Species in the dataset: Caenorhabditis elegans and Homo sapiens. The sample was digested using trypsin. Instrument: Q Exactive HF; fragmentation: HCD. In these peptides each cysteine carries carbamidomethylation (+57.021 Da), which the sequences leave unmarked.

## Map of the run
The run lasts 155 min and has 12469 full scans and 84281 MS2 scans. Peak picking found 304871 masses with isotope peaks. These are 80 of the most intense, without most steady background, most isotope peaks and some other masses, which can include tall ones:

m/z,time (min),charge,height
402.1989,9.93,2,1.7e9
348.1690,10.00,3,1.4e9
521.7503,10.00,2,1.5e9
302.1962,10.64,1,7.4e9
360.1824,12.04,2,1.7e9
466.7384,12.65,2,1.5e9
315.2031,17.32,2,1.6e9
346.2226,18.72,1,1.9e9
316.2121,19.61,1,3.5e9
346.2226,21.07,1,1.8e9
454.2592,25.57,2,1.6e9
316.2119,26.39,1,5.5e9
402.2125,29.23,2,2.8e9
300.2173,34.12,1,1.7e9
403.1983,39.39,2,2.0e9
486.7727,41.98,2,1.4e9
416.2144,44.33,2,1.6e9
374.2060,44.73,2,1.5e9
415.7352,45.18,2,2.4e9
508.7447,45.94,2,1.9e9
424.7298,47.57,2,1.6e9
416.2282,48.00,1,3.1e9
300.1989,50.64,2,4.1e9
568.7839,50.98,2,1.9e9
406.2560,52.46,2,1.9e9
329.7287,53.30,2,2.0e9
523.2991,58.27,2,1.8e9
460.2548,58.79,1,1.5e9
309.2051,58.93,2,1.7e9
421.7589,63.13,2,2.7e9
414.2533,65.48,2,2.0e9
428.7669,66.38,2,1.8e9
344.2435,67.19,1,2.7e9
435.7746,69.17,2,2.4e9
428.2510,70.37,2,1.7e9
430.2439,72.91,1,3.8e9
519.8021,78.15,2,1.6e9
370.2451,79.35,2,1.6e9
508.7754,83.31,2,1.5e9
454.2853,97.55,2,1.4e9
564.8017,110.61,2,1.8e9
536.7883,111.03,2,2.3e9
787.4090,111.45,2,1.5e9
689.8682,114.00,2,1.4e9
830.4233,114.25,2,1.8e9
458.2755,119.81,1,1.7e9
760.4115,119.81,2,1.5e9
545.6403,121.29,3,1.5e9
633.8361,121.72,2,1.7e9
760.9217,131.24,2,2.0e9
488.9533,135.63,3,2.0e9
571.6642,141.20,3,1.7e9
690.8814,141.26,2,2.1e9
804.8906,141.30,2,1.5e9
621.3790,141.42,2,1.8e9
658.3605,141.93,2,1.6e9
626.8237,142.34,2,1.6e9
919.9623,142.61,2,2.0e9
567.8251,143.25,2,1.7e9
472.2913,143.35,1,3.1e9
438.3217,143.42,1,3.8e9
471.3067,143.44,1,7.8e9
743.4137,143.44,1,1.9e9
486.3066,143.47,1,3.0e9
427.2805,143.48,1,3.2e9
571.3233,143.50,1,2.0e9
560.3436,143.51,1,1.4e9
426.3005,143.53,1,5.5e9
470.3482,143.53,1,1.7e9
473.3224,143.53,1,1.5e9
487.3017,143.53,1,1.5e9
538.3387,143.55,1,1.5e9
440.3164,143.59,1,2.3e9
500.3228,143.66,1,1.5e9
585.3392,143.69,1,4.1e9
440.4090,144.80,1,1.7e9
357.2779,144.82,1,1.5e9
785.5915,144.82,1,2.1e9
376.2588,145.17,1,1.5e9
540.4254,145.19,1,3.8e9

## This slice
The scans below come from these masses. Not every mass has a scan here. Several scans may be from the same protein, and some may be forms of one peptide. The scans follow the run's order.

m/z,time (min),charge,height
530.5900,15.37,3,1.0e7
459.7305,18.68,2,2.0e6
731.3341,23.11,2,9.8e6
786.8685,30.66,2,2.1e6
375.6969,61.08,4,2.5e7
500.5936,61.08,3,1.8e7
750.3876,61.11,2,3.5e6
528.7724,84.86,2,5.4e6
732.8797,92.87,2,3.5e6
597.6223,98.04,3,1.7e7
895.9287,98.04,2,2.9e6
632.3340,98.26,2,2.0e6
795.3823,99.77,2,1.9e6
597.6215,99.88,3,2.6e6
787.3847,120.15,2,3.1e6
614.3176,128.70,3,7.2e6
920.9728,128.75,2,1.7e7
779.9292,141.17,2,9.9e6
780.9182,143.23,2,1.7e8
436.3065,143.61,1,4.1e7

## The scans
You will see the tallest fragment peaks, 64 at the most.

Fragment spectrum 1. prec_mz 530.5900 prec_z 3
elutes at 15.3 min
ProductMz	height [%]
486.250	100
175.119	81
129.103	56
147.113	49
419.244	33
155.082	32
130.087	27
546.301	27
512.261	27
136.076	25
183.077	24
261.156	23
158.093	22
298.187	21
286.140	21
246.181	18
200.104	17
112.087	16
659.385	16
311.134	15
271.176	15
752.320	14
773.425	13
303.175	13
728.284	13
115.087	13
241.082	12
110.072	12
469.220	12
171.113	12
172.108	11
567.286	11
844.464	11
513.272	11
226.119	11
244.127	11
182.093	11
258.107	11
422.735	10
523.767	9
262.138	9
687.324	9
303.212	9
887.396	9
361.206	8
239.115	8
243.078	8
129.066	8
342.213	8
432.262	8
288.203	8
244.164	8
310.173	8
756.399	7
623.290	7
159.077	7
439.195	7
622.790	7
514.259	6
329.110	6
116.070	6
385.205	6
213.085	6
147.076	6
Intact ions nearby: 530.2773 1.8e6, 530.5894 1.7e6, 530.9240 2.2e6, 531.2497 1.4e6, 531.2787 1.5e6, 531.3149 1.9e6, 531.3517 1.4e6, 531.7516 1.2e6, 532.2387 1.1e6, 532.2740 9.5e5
Annotated peaks: y1+ 147.11 | y2+ 303.21 | y3+ 432.26 | y4+ 546.30 | y5+ 659.39 | y6+ 773.43 | y7+ 844.46 | y7++ 422.74 | y9++ 523.77 | y10++ 567.29 | b2+ 200.10 | y1-H2O+ 129.10 | y1-NH3+ 130.09 | y6-NH3+ 756.40 | y11-H2O++ 622.79 | y11-NH3++ 623.29 | y12-NH3++ 687.32 | b2-H2O+ 182.09 | b2-NH3+ 183.08 | b3-NH3+ 311.13 | b4-H2O+ 439.20 | b7-H2O+ 728.28 | a2+ 172.11 | immonium R-NH3 112.09
Matches:
  QAQESSDANLNERK (confident, 99%)
From: Ras GTPase-activating protein-binding protein gtbp-1 (gtbp-1, Q21351)

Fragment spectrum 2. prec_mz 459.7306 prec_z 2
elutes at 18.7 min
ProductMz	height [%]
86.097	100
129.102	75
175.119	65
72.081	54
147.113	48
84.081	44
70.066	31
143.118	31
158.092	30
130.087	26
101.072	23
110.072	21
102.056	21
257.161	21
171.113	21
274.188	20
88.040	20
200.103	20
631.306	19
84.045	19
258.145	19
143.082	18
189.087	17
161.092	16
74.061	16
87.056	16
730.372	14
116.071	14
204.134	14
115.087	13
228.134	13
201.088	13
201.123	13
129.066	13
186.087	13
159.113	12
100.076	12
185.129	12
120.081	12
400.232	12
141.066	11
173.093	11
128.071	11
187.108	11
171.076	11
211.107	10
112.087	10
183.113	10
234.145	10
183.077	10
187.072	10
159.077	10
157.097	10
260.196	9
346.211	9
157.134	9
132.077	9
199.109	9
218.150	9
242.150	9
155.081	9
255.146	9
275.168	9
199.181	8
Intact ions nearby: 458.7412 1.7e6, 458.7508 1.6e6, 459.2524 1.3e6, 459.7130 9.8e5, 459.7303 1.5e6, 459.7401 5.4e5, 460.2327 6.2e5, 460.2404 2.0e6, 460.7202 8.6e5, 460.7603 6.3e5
Annotated peaks: y1+ 175.12 | y5+ 631.31 | y6+ 730.37 | b2+ 189.09 | y1-NH3+ 158.09 | y2-NH3+ 255.15 | b2-H2O+ 171.08 | a1+ 74.06 | a2+ 161.09 | immonium P 70.07 | immonium V 72.08 | immonium E-H2O 84.05 | immonium E 102.06 | immonium R-NH3 112.09
Matches:
  TSVEETPR (probable, 90%)
From: Expressed conserved protein (CELE_M01H9.3, H2L0G8)

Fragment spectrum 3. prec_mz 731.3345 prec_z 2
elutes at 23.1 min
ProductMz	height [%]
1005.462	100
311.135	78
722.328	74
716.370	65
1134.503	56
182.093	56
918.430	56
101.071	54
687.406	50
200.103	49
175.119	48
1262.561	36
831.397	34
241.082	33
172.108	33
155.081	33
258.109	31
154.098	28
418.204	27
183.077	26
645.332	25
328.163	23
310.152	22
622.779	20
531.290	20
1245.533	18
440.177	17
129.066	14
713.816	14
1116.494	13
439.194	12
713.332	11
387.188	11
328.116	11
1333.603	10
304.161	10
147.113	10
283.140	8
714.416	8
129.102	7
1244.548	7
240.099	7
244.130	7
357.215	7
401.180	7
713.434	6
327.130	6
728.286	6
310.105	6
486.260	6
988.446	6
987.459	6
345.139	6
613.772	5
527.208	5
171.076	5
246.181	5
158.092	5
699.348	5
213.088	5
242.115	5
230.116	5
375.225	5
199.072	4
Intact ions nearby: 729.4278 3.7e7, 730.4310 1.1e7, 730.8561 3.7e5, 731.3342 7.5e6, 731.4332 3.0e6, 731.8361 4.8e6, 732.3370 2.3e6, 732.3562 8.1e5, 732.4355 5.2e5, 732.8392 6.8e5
Relative to scan 1, the neutral mass is about 128.09 Da lighter. Recurring here: scan 1's b2+. Shifted by that mass: scan 1's y2+ to 175.12 (y1+ here), y3+ to 304.16 (y2+ here), y4+ to 418.20 (y3+ here), y5+ to 531.29 (y4+ here), y6+ to 645.33 (y5+ here).
Annotated peaks: y1+ 175.12 | y2+ 304.16 | y3+ 418.20 | y4+ 531.29 | y5+ 645.33 | y6+ 716.37 | y7+ 831.40 | y8+ 918.43 | y9+ 1005.46 | y10+ 1134.50 | y11+ 1262.56 | y12+ 1333.60 | b2+ 200.10 | b3+ 328.16 | y1-NH3+ 158.09 | y3-NH3+ 401.18 | y6-NH3+ 699.35 | y9-H2O+ 987.46 | y10-H2O+ 1116.49 | y11-H2O+ 1244.55 | y11-NH3+ 1245.53 | y11-H2O++ 622.78 | b2-H2O+ 182.09 | b2-NH3+ 183.08 | b3-H2O+ 310.15 | b3-NH3+ 311.14 | b4-H2O+ 439.19 | b4-NH3+ 440.18 | b5-NH3+ 527.21 | b7-H2O+ 728.29 | a1+ 101.07 | a2+ 172.11 | p-H2O++ 722.33 | int. QE-CO 230.12 | int. QE-H2O 240.10 | int. QE 258.11 | int. QES-H2O 327.13 | int. QES 345.14
Matches:
  QAQESSDANLNER (confident, 99%)
From: Ras GTPase-activating protein-binding protein gtbp-1 (gtbp-1, Q21351)

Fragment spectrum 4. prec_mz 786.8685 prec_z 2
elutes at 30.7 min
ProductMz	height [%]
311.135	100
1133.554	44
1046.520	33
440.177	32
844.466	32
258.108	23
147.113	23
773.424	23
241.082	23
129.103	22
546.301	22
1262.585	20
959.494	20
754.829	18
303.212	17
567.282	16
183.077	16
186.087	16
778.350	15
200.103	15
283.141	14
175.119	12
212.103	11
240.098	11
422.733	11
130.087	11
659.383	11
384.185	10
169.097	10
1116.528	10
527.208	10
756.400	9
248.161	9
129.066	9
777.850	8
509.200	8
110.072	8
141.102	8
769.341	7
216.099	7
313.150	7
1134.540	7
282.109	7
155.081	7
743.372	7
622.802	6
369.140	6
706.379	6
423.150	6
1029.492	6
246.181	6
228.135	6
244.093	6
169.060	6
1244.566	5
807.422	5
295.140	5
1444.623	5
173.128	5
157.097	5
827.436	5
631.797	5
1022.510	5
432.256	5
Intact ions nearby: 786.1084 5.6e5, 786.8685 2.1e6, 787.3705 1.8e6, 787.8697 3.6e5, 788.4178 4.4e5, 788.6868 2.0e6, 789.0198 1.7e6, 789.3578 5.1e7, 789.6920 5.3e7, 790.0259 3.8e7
Compared with scan 1, the neutral mass is about 17.03 Da lighter. Shared peaks include scan 1's y2+, y3+, y4+, y5+, y6+, y7+, y7++ and y10++. Shifted by that mass: that scan's b2+ to 183.08.
Annotated peaks: y1+ 147.11 | y2+ 303.21 | y3+ 432.26 | y4+ 546.30 | y5+ 659.38 | y6+ 773.42 | y7+ 844.47 | y7++ 422.73 | y8+ 959.49 | y9+ 1046.52 | y10+ 1133.55 | y10++ 567.28 | y11+ 1262.59 | y11++ 631.80 | b2+ 183.08 | b3+ 311.14 | b4+ 440.18 | b5+ 527.21 | y1-H2O+ 129.10 | y1-NH3+ 130.09 | y6-NH3+ 756.40 | y7-NH3+ 827.44 | y9-NH3+ 1029.49 | y10-NH3+ 1116.53 | y11-H2O++ 622.80 | b4-NH3+ 423.15 | b5-H2O+ 509.20 | a2+ 155.08 | a3+ 283.14 | p-H2O++ 777.85 | p-NH3++ 778.35 | int. AN 186.09 | int. AQ 200.10 | int. NE-CO 216.10 | int. NL 228.14 | int. QE-H2O 240.10 | int. NE 244.09 | int. QE 258.11
Matches:
  (-17.03)-QAQESSDANLNERK (confident, 99%)
From: Ras GTPase-activating protein-binding protein gtbp-1 (gtbp-1, Q21351)

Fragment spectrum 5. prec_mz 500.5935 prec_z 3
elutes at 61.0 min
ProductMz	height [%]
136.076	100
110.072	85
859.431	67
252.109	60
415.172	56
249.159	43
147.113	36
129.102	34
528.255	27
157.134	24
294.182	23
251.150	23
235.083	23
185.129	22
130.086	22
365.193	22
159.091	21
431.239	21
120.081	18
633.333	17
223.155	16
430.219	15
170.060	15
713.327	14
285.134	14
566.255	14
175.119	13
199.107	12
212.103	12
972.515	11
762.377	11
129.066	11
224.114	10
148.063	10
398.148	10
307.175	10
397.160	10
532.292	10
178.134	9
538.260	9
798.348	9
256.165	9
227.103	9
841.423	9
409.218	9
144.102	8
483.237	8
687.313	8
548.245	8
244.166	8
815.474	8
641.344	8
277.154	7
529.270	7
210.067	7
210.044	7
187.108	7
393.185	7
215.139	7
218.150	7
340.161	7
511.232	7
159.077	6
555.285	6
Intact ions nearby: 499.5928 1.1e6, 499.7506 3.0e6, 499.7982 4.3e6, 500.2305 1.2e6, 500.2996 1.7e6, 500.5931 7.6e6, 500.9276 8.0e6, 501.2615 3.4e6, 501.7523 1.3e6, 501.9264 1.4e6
Annotated peaks: y1+ 147.11 | y2+ 294.18 | y3+ 431.24 | y4+ 532.29 | y5+ 633.33 | y6+ 762.38 | y7+ 859.43 | y7++ 430.22 | y8+ 972.52 | y9++ 555.29 | b2+ 277.15 | b4+ 528.26 | b5+ 641.34 | y1-H2O+ 129.10 | y1-NH3+ 130.09 | y7-H2O+ 841.42 | b4-NH3+ 511.23 | a2+ 249.16 | int. PE-CO 199.11 | int. HL-CO 223.16 | int. NH-CO 224.11 | int. PE 227.10 | int. HL 251.15 | int. NH 252.11 | int. HF 285.13 | int. TTH 340.16 | int. NHL 365.19 | int. YNH 415.17 | int. PETTH 566.26 | int. PETTHF 713.33 | immonium H 110.07 | immonium F 120.08 | immonium Y 136.08
Matches:
  LYNHLPETTHFK (confident, 99%)
From: Ras GTPase-activating protein-binding protein gtbp-1 (gtbp-1, Q21351)

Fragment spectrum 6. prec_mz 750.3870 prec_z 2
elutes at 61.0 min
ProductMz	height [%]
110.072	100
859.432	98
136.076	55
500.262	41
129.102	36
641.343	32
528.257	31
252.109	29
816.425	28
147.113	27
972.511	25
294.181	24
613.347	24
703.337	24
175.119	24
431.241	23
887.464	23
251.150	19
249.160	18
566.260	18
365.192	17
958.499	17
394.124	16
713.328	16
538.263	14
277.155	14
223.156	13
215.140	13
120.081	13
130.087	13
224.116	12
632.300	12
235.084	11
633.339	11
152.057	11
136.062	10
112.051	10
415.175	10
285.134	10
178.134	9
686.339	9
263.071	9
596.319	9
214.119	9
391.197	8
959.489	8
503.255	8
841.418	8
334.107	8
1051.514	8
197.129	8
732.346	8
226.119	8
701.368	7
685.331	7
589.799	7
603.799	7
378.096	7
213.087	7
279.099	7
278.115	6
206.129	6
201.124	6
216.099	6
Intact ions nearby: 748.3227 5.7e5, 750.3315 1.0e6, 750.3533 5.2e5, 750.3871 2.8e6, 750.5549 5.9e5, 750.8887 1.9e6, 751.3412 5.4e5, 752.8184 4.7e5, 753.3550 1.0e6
Same neutral mass as scan 5, in a different charge state and at about the same time. Shared peaks include scan 5's b4+, b5+, y1+, y2+, y3+, y5+, y7+ and y8+.
Annotated peaks: y1+ 147.11 | y2+ 294.18 | y3+ 431.24 | y5+ 633.34 | y7+ 859.43 | y8+ 972.51 | b2+ 277.16 | b3+ 391.20 | b4+ 528.26 | b5+ 641.34 | b10++ 603.80 | y1-H2O+ 129.10 | y1-NH3+ 130.09 | y7-H2O+ 841.42 | y11-NH3++ 685.33 | b9-H2O+ 1051.51 | a2+ 249.16 | a4+ 500.26 | a5+ 613.35 | int. HL-CO 223.16 | int. NH-CO 224.12 | int. HL 251.15 | int. NH 252.11 | int. YN 278.12 | int. HF 285.13 | int. NHL 365.19 | int. YNH 415.18 | int. PETTH 566.26 | int. PETTHF 713.33 | immonium H 110.07 | immonium F 120.08 | immonium Y 136.08
Matches:
  LYNHLPETTHFK (confident, 99%)
From: Ras GTPase-activating protein-binding protein gtbp-1 (gtbp-1, Q21351)

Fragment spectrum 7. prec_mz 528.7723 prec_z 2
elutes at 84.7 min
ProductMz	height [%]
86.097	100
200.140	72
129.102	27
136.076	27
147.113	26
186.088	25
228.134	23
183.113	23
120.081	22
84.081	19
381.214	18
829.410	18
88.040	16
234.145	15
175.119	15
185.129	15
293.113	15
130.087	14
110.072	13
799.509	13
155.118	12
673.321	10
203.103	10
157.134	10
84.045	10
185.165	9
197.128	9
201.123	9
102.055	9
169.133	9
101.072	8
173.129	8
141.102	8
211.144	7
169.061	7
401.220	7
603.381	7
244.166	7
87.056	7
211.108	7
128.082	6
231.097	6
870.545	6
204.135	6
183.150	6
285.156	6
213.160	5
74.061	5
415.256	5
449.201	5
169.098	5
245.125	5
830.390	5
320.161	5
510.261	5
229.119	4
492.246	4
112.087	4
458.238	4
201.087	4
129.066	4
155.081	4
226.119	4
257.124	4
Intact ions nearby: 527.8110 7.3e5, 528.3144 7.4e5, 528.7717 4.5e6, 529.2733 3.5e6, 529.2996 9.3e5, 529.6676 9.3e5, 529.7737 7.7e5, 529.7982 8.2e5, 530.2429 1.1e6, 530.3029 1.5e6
Annotated peaks: y1+ 147.11 | y2+ 234.15 | y3+ 381.21 | y4+ 510.26 | y5+ 673.32 | y7+ 829.41 | b2+ 228.13 | b3+ 285.16 | y1-H2O+ 129.10 | y1-NH3+ 130.09 | y4-H2O+ 492.25 | b2-NH3+ 211.11 | a1+ 87.06 | a2+ 200.14 | int. YE 293.11 | int. GVY 320.16 | int. GVYE 449.20 | immonium E-H2O 84.05 | immonium K-NH3 84.08 | immonium L/I 86.10 | immonium E 102.06 | immonium F 120.08 | immonium Y 136.08
Matches:
  NLGVYEFSK (confident, 99%)
From: Mitochondrial Ribosomal Protein, Small (mrps-34, Q21601)

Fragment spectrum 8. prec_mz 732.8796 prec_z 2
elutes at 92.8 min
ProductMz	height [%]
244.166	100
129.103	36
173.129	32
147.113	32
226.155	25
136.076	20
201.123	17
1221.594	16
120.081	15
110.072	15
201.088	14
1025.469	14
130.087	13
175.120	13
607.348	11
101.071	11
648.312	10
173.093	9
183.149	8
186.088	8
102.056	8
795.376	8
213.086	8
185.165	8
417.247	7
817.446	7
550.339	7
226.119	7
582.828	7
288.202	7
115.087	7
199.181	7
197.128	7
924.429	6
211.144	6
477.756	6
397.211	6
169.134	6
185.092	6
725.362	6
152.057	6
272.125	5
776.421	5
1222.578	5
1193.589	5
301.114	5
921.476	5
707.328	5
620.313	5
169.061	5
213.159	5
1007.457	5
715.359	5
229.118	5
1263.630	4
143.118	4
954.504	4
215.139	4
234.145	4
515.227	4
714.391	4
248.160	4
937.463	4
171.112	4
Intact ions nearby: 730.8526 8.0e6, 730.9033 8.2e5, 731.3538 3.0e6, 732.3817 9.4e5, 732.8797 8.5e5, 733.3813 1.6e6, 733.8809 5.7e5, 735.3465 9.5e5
Annotated peaks: y1+ 147.11 | y2+ 244.17 | y7+ 817.45 | y8+ 954.50 | y8++ 477.76 | y10++ 582.83 | b2+ 186.09 | b3+ 301.11 | b6+ 648.31 | b7+ 795.38 | b8+ 924.43 | b9+ 1025.47 | b11+ 1221.59 | y1-H2O+ 129.10 | y1-NH3+ 130.09 | y2-H2O+ 226.16 | b2-NH3+ 169.06 | b9-H2O+ 1007.46 | a6+ 620.31 | a11+ 1193.59 | int. PV-CO 169.13 | int. PL-CO 183.15 | int. DP-CO 185.09 | int. PV 197.13 | int. PL 211.14 | int. DP 213.09 | int. HFET 515.23 | int. PLHFET 725.36 | immonium Q 101.07 | immonium E 102.06 | immonium H 110.07 | immonium F 120.08
Matches:
  GQDPLHFETPVPK (confident, 99%)
From: Ribosomal RNA processing protein 1 homolog (rrp-1, Q18674)

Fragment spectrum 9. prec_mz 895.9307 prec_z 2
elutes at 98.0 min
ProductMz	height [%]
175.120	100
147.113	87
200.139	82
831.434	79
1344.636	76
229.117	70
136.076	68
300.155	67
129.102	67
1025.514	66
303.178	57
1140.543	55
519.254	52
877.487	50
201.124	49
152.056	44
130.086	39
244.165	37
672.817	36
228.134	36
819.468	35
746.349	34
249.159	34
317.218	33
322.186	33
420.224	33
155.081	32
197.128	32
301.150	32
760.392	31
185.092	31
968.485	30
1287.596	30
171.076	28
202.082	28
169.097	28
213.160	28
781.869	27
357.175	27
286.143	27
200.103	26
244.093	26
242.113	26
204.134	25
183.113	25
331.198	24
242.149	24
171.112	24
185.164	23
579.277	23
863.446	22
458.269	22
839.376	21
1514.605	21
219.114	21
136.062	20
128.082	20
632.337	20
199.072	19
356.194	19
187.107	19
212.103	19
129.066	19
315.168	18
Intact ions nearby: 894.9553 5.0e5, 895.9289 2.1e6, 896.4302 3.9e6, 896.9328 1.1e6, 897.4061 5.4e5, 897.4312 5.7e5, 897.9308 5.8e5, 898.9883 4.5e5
Annotated peaks: y1+ 175.12 | y2+ 303.18 | y4+ 519.25 | y5+ 632.34 | y6+ 760.39 | y7+ 831.43 | y8+ 968.49 | y9+ 1025.51 | y10+ 1140.54 | y11+ 1287.60 | y12+ 1344.64 | y12++ 672.82 | y13++ 746.35 | y14++ 781.87 | y15++ 839.38 | b2+ 229.12 | b3+ 300.16 | a2+ 201.12
Matches:
  LDAFGFDGHAQISEQR (confident, 99%)
From: Ras GTPase-activating protein-binding protein gtbp-1 (gtbp-1, Q21351)

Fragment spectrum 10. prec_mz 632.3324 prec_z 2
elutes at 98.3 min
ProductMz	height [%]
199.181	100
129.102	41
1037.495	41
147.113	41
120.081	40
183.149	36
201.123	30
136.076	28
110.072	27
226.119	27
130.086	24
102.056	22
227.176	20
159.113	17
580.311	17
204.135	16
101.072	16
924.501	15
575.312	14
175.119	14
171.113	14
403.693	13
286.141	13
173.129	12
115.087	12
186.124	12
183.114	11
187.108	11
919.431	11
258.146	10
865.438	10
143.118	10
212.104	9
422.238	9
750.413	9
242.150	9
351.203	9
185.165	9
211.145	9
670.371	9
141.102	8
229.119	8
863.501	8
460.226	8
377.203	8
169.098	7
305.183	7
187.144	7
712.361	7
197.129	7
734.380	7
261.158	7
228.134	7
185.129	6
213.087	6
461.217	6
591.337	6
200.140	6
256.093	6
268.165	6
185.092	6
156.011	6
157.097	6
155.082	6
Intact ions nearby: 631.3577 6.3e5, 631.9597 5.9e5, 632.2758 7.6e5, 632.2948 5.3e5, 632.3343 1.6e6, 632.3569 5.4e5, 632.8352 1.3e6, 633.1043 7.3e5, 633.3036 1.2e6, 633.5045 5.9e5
Annotated peaks: y1+ 147.11 | y3+ 351.20 | y4+ 422.24 | y6+ 580.31 | y8+ 750.41 | y9+ 865.44 | y11+ 1037.50 | b2+ 227.18 | y1-H2O+ 129.10 | y1-NH3+ 130.09 | a2+ 199.18 | int. GIS 258.15 | int. IGD 286.14 | immonium F 120.08
Matches:
  IIGDDGISAAGFK (confident, 98%)
From: Expressed conserved protein (CELE_M01H9.3, H2L0G8)

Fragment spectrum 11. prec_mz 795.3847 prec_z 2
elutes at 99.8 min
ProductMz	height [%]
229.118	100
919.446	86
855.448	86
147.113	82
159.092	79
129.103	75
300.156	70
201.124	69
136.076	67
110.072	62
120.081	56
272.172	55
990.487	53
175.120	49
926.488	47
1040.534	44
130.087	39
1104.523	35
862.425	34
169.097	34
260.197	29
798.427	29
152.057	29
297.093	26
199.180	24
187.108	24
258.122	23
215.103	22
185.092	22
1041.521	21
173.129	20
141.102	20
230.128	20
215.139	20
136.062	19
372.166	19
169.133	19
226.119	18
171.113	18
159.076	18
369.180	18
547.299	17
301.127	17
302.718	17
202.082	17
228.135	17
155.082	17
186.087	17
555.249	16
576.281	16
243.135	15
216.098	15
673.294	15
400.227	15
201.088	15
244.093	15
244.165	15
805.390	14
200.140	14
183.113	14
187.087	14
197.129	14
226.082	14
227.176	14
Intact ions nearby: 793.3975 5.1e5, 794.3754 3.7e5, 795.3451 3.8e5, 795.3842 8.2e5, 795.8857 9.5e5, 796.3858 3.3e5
Annotated peaks: y1+ 175.12 | y2+ 272.17 | y3+ 400.23 | y4+ 547.30 | y7+ 862.43 | y8+ 919.45 | y9+ 990.49 | y10+ 1104.52 | b2+ 229.12 | b3+ 300.16 | y7-CH4SO+ 798.43 | y8-CH4SO+ 855.45 | y9-CH4SO+ 926.49 | y10-CH4SO+ 1040.53 | a2+ 201.12 | int. AGP 226.12 | int. AWN 372.17 | immonium F 120.08 | immonium W 159.09
Matches:
  VEAWNAGPAM(+15.99)FQPR (confident, 99%)
From: Mitochondrial Ribosomal Protein, Small (mrps-34, Q21601)

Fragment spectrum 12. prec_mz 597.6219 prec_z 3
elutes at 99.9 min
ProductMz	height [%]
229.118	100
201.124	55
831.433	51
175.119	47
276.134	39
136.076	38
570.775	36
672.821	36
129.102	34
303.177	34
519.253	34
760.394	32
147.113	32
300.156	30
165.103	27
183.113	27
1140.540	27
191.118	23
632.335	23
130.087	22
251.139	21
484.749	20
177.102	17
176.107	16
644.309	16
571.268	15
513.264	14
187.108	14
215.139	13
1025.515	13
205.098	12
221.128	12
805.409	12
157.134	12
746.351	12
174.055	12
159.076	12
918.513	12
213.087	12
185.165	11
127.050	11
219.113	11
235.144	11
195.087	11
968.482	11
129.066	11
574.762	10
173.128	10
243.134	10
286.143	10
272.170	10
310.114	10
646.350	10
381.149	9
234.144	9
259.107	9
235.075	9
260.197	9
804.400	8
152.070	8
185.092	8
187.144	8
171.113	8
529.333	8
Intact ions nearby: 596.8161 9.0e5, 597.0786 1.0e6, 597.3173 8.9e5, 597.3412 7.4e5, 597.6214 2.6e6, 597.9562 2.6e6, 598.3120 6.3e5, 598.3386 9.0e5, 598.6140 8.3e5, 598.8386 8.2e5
Same neutral mass as scan 9, at another charge, but 2 min later. Shared peaks include that scan's y5+, y6+, y7+, y8+, y9+, y10+, y12++ and y13++.
Annotated peaks: y1+ 175.12 | y2+ 303.18 | y4+ 519.25 | y5+ 632.34 | y6+ 760.39 | y7+ 831.43 | y8+ 968.48 | y8++ 484.75 | y9+ 1025.52 | y9++ 513.26 | y10+ 1140.54 | y10++ 570.78 | y11++ 644.31 | y12++ 672.82 | y13++ 746.35 | b2+ 229.12 | b3+ 300.16 | a2+ 201.12 | int. FG-CO 177.10 | int. AF-CO 191.12 | int. GH 195.09 | int. FG 205.10 | int. AF 219.11 | int. AFG 276.13 | int. DGH 310.11 | int. DGHA 381.15
Matches:
  LDAFGFDGHAQISEQR (confident, 99%)
From: Ras GTPase-activating protein-binding protein gtbp-1 (gtbp-1, Q21351)

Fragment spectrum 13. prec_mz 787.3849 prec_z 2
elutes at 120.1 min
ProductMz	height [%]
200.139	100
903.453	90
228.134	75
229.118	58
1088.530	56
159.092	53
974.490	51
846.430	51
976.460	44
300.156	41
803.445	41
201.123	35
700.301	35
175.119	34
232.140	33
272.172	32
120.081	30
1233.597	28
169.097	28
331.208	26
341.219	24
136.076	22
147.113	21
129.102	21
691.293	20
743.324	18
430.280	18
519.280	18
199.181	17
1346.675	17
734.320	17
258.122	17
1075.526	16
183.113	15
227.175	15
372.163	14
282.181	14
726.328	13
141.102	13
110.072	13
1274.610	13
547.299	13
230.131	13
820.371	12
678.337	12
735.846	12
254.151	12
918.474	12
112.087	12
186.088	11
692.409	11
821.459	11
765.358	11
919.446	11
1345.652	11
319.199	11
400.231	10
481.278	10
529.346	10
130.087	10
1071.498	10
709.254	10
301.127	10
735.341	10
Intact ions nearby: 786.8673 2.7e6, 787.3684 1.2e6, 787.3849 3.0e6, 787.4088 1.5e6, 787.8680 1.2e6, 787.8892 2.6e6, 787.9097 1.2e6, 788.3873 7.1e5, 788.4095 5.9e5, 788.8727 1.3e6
Against scan 11, the neutral mass is about 16.00 Da lighter. Shared peaks include that scan's b2+, b3+, y1+, y2+, y3+ and y4+. Moved by the same mass: that scan's y7+ to 846.43, y8+ to 903.45, y9+ to 974.49, y10+ to 1088.53.
Annotated peaks: y1+ 175.12 | y2+ 272.17 | y3+ 400.23 | y4+ 547.30 | y5+ 678.34 | y7+ 846.43 | y8+ 903.45 | y9+ 974.49 | y10+ 1088.53 | y11+ 1274.61 | y12+ 1345.65 | b2+ 229.12 | b3+ 300.16 | y10-NH3+ 1071.50 | a2+ 201.12 | immonium R-NH3 112.09 | immonium F 120.08 | immonium W 159.09
Matches:
  VEAWNAGPAMFQPR (confident, 99%)
From: Mitochondrial Ribosomal Protein, Small (mrps-34, Q21601)
Further peaks fit a co-eluting peptide: NILSAVGVDADAETAK/2 at m/z 787.41, with y1+ 147.11 | b2+ 228.13 | y3+ 319.20 | b3+ 341.22 | y5+ 519.28 | y8+ 820.37 | y10+ 976.46 | y11+ 1075.53 | y13+ 1233.60 | y14+ 1346.68

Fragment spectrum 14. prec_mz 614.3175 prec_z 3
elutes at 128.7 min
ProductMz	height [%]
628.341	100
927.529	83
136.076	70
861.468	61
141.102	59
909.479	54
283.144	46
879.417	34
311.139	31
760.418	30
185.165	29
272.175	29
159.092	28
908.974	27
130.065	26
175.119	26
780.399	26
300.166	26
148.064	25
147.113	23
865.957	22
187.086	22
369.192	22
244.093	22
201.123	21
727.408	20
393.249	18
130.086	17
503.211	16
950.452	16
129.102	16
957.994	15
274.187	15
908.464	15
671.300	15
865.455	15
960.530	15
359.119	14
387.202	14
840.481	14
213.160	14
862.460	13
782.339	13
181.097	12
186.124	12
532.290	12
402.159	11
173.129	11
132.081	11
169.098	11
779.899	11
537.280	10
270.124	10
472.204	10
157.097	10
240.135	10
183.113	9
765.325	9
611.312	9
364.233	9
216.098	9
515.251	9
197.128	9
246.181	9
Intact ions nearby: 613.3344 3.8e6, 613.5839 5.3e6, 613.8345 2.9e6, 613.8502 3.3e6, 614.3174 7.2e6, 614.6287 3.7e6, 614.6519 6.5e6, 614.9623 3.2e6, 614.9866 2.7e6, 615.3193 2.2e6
Annotated peaks: y1+ 147.11 | y2+ 246.18 | y7+ 760.42 | y8+ 861.47 | y9+ 960.53 | b2+ 311.14 | b6+ 782.34 | y1-H2O+ 129.10 | y1-NH3+ 130.09 | a2+ 283.14 | int. DDQ 359.12 | int. GSQE 402.16 | int. LDDQ 472.20 | immonium Y 136.08
Matches:
  FYLDDQVVTGSQEIVK (probable, 90%)
From: Ras GTPase-activating protein-binding protein gtbp-1 (gtbp-1, Q21351)
Further peaks fit a co-eluting peptide: LWSLVPQEVR/2 at m/z 613.85, with y1+ 175.12 | y2+ 274.19 | b3+ 387.20 | y5+ 628.34 | y6+ 727.41 | y8+ 927.53

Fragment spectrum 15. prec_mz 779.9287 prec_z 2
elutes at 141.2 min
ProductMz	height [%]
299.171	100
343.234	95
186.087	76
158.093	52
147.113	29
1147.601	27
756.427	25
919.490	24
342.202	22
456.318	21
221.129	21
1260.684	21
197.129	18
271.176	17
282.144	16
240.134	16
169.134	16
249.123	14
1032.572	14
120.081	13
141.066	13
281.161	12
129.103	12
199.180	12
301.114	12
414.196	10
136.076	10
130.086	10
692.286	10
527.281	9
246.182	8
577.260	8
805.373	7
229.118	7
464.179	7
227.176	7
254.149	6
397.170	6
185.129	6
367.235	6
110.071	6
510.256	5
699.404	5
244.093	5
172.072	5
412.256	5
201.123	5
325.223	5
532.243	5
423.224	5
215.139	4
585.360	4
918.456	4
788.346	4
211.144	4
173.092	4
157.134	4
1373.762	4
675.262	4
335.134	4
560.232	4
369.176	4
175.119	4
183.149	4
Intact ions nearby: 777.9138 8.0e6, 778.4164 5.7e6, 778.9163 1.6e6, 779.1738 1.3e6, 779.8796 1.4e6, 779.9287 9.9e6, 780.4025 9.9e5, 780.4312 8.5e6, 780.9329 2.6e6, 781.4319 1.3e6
Annotated peaks: y1+ 147.11 | y2+ 246.18 | y3+ 343.23 | y4+ 456.32 | y5+ 585.36 | y6+ 699.40 | y7+ 756.43 | y8+ 919.49 | y9+ 1032.57 | y10+ 1147.60 | y11+ 1260.68 | y12+ 1373.76 | b2+ 186.09 | b3+ 299.17 | b4+ 412.26 | b5+ 527.28 | y1-H2O+ 129.10 | y1-NH3+ 130.09 | y3-H2O+ 325.22 | b3-H2O+ 281.16 | b3-NH3+ 282.14 | b5-NH3+ 510.26 | a2+ 158.09 | a3+ 271.18 | int. AL-CO 157.13 | int. PV-CO 169.13 | int. GN 172.07 | int. LP-CO 183.15 | int. AL 185.13 | int. PV 197.13 | int. LL-CO 199.18 | int. LD-CO 201.12 | int. LP 211.14 | int. LL 227.18 | int. LD 229.12 | int. NE 244.09 | int. GNE 301.11 | int. YGN 335.13 | int. LLD 342.20 | int. GNEL 414.20 | int. YGNE 464.18 | immonium Y 136.08
Matches:
  NALLDLYGNELPVK (confident, 99%)
From: Mitochondrial Ribosomal Protein, Small (mrps-34, Q21601)

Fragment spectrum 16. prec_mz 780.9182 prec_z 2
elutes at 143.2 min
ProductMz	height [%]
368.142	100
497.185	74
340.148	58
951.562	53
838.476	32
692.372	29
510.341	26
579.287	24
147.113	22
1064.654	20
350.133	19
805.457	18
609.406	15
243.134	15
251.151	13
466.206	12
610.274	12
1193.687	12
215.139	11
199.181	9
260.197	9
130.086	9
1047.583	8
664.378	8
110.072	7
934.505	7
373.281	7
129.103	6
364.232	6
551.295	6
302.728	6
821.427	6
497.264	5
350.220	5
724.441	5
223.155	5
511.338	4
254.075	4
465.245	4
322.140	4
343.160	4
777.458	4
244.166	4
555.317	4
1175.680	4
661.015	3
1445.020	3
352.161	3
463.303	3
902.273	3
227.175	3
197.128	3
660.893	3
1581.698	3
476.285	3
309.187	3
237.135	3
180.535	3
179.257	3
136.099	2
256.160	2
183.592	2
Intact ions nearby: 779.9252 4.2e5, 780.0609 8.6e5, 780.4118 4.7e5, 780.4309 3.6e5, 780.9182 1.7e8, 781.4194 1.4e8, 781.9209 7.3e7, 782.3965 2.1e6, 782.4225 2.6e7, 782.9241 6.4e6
Annotated peaks: none made
Matches: no peptide assigned

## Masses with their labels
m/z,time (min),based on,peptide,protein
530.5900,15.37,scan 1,QAQESSDANLNERK,gtbp-1
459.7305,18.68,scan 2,TSVEETPR,Expressed conserved protein (H2L0G8)
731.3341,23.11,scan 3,QAQESSDANLNER,gtbp-1
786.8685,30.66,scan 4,(-17.03)-QAQESSDANLNERK,gtbp-1
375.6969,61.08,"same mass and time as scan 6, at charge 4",LYNHLPETTHFK,gtbp-1
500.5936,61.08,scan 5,LYNHLPETTHFK,gtbp-1
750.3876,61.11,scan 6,LYNHLPETTHFK,gtbp-1
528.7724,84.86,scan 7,NLGVYEFSK,mrps-34
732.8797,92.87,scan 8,GQDPLHFETPVPK,rrp-1
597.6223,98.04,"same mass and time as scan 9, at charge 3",LDAFGFDGHAQISEQR,gtbp-1
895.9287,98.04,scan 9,LDAFGFDGHAQISEQR,gtbp-1
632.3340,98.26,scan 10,IIGDDGISAAGFK,Expressed conserved protein (H2L0G8)
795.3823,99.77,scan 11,VEAWNAGPAM(+15.99)FQPR,mrps-34
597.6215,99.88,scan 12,LDAFGFDGHAQISEQR,gtbp-1
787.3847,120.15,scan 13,VEAWNAGPAMFQPR,mrps-34
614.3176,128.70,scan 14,FYLDDQVVTGSQEIVK,gtbp-1
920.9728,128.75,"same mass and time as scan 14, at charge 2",FYLDDQVVTGSQEIVK,gtbp-1
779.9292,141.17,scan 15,NALLDLYGNELPVK,mrps-34
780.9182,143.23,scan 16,unlabelled,-
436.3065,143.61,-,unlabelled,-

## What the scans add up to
- Scans 1, 3, 4, 5, 6, 9, 12 and 14: 5 peptides of Ras GTPase-activating protein-binding protein gtbp-1 (gtbp-1, Q21351). These scans cover residues 65-92, 314-327 and 412-427 of its 473 residues.
- Scans 2 and 10: 2 peptides of Expressed conserved protein (CELE_M01H9.3, H2L0G8). These scans cover residues 12-19 and 227-239 of its 246 residues.
- Scans 7, 11, 13 and 15: 3 peptides of Mitochondrial Ribosomal Protein, Small (mrps-34, Q21601). These scans cover residues 81-89 and 187-214 of its 228 residues.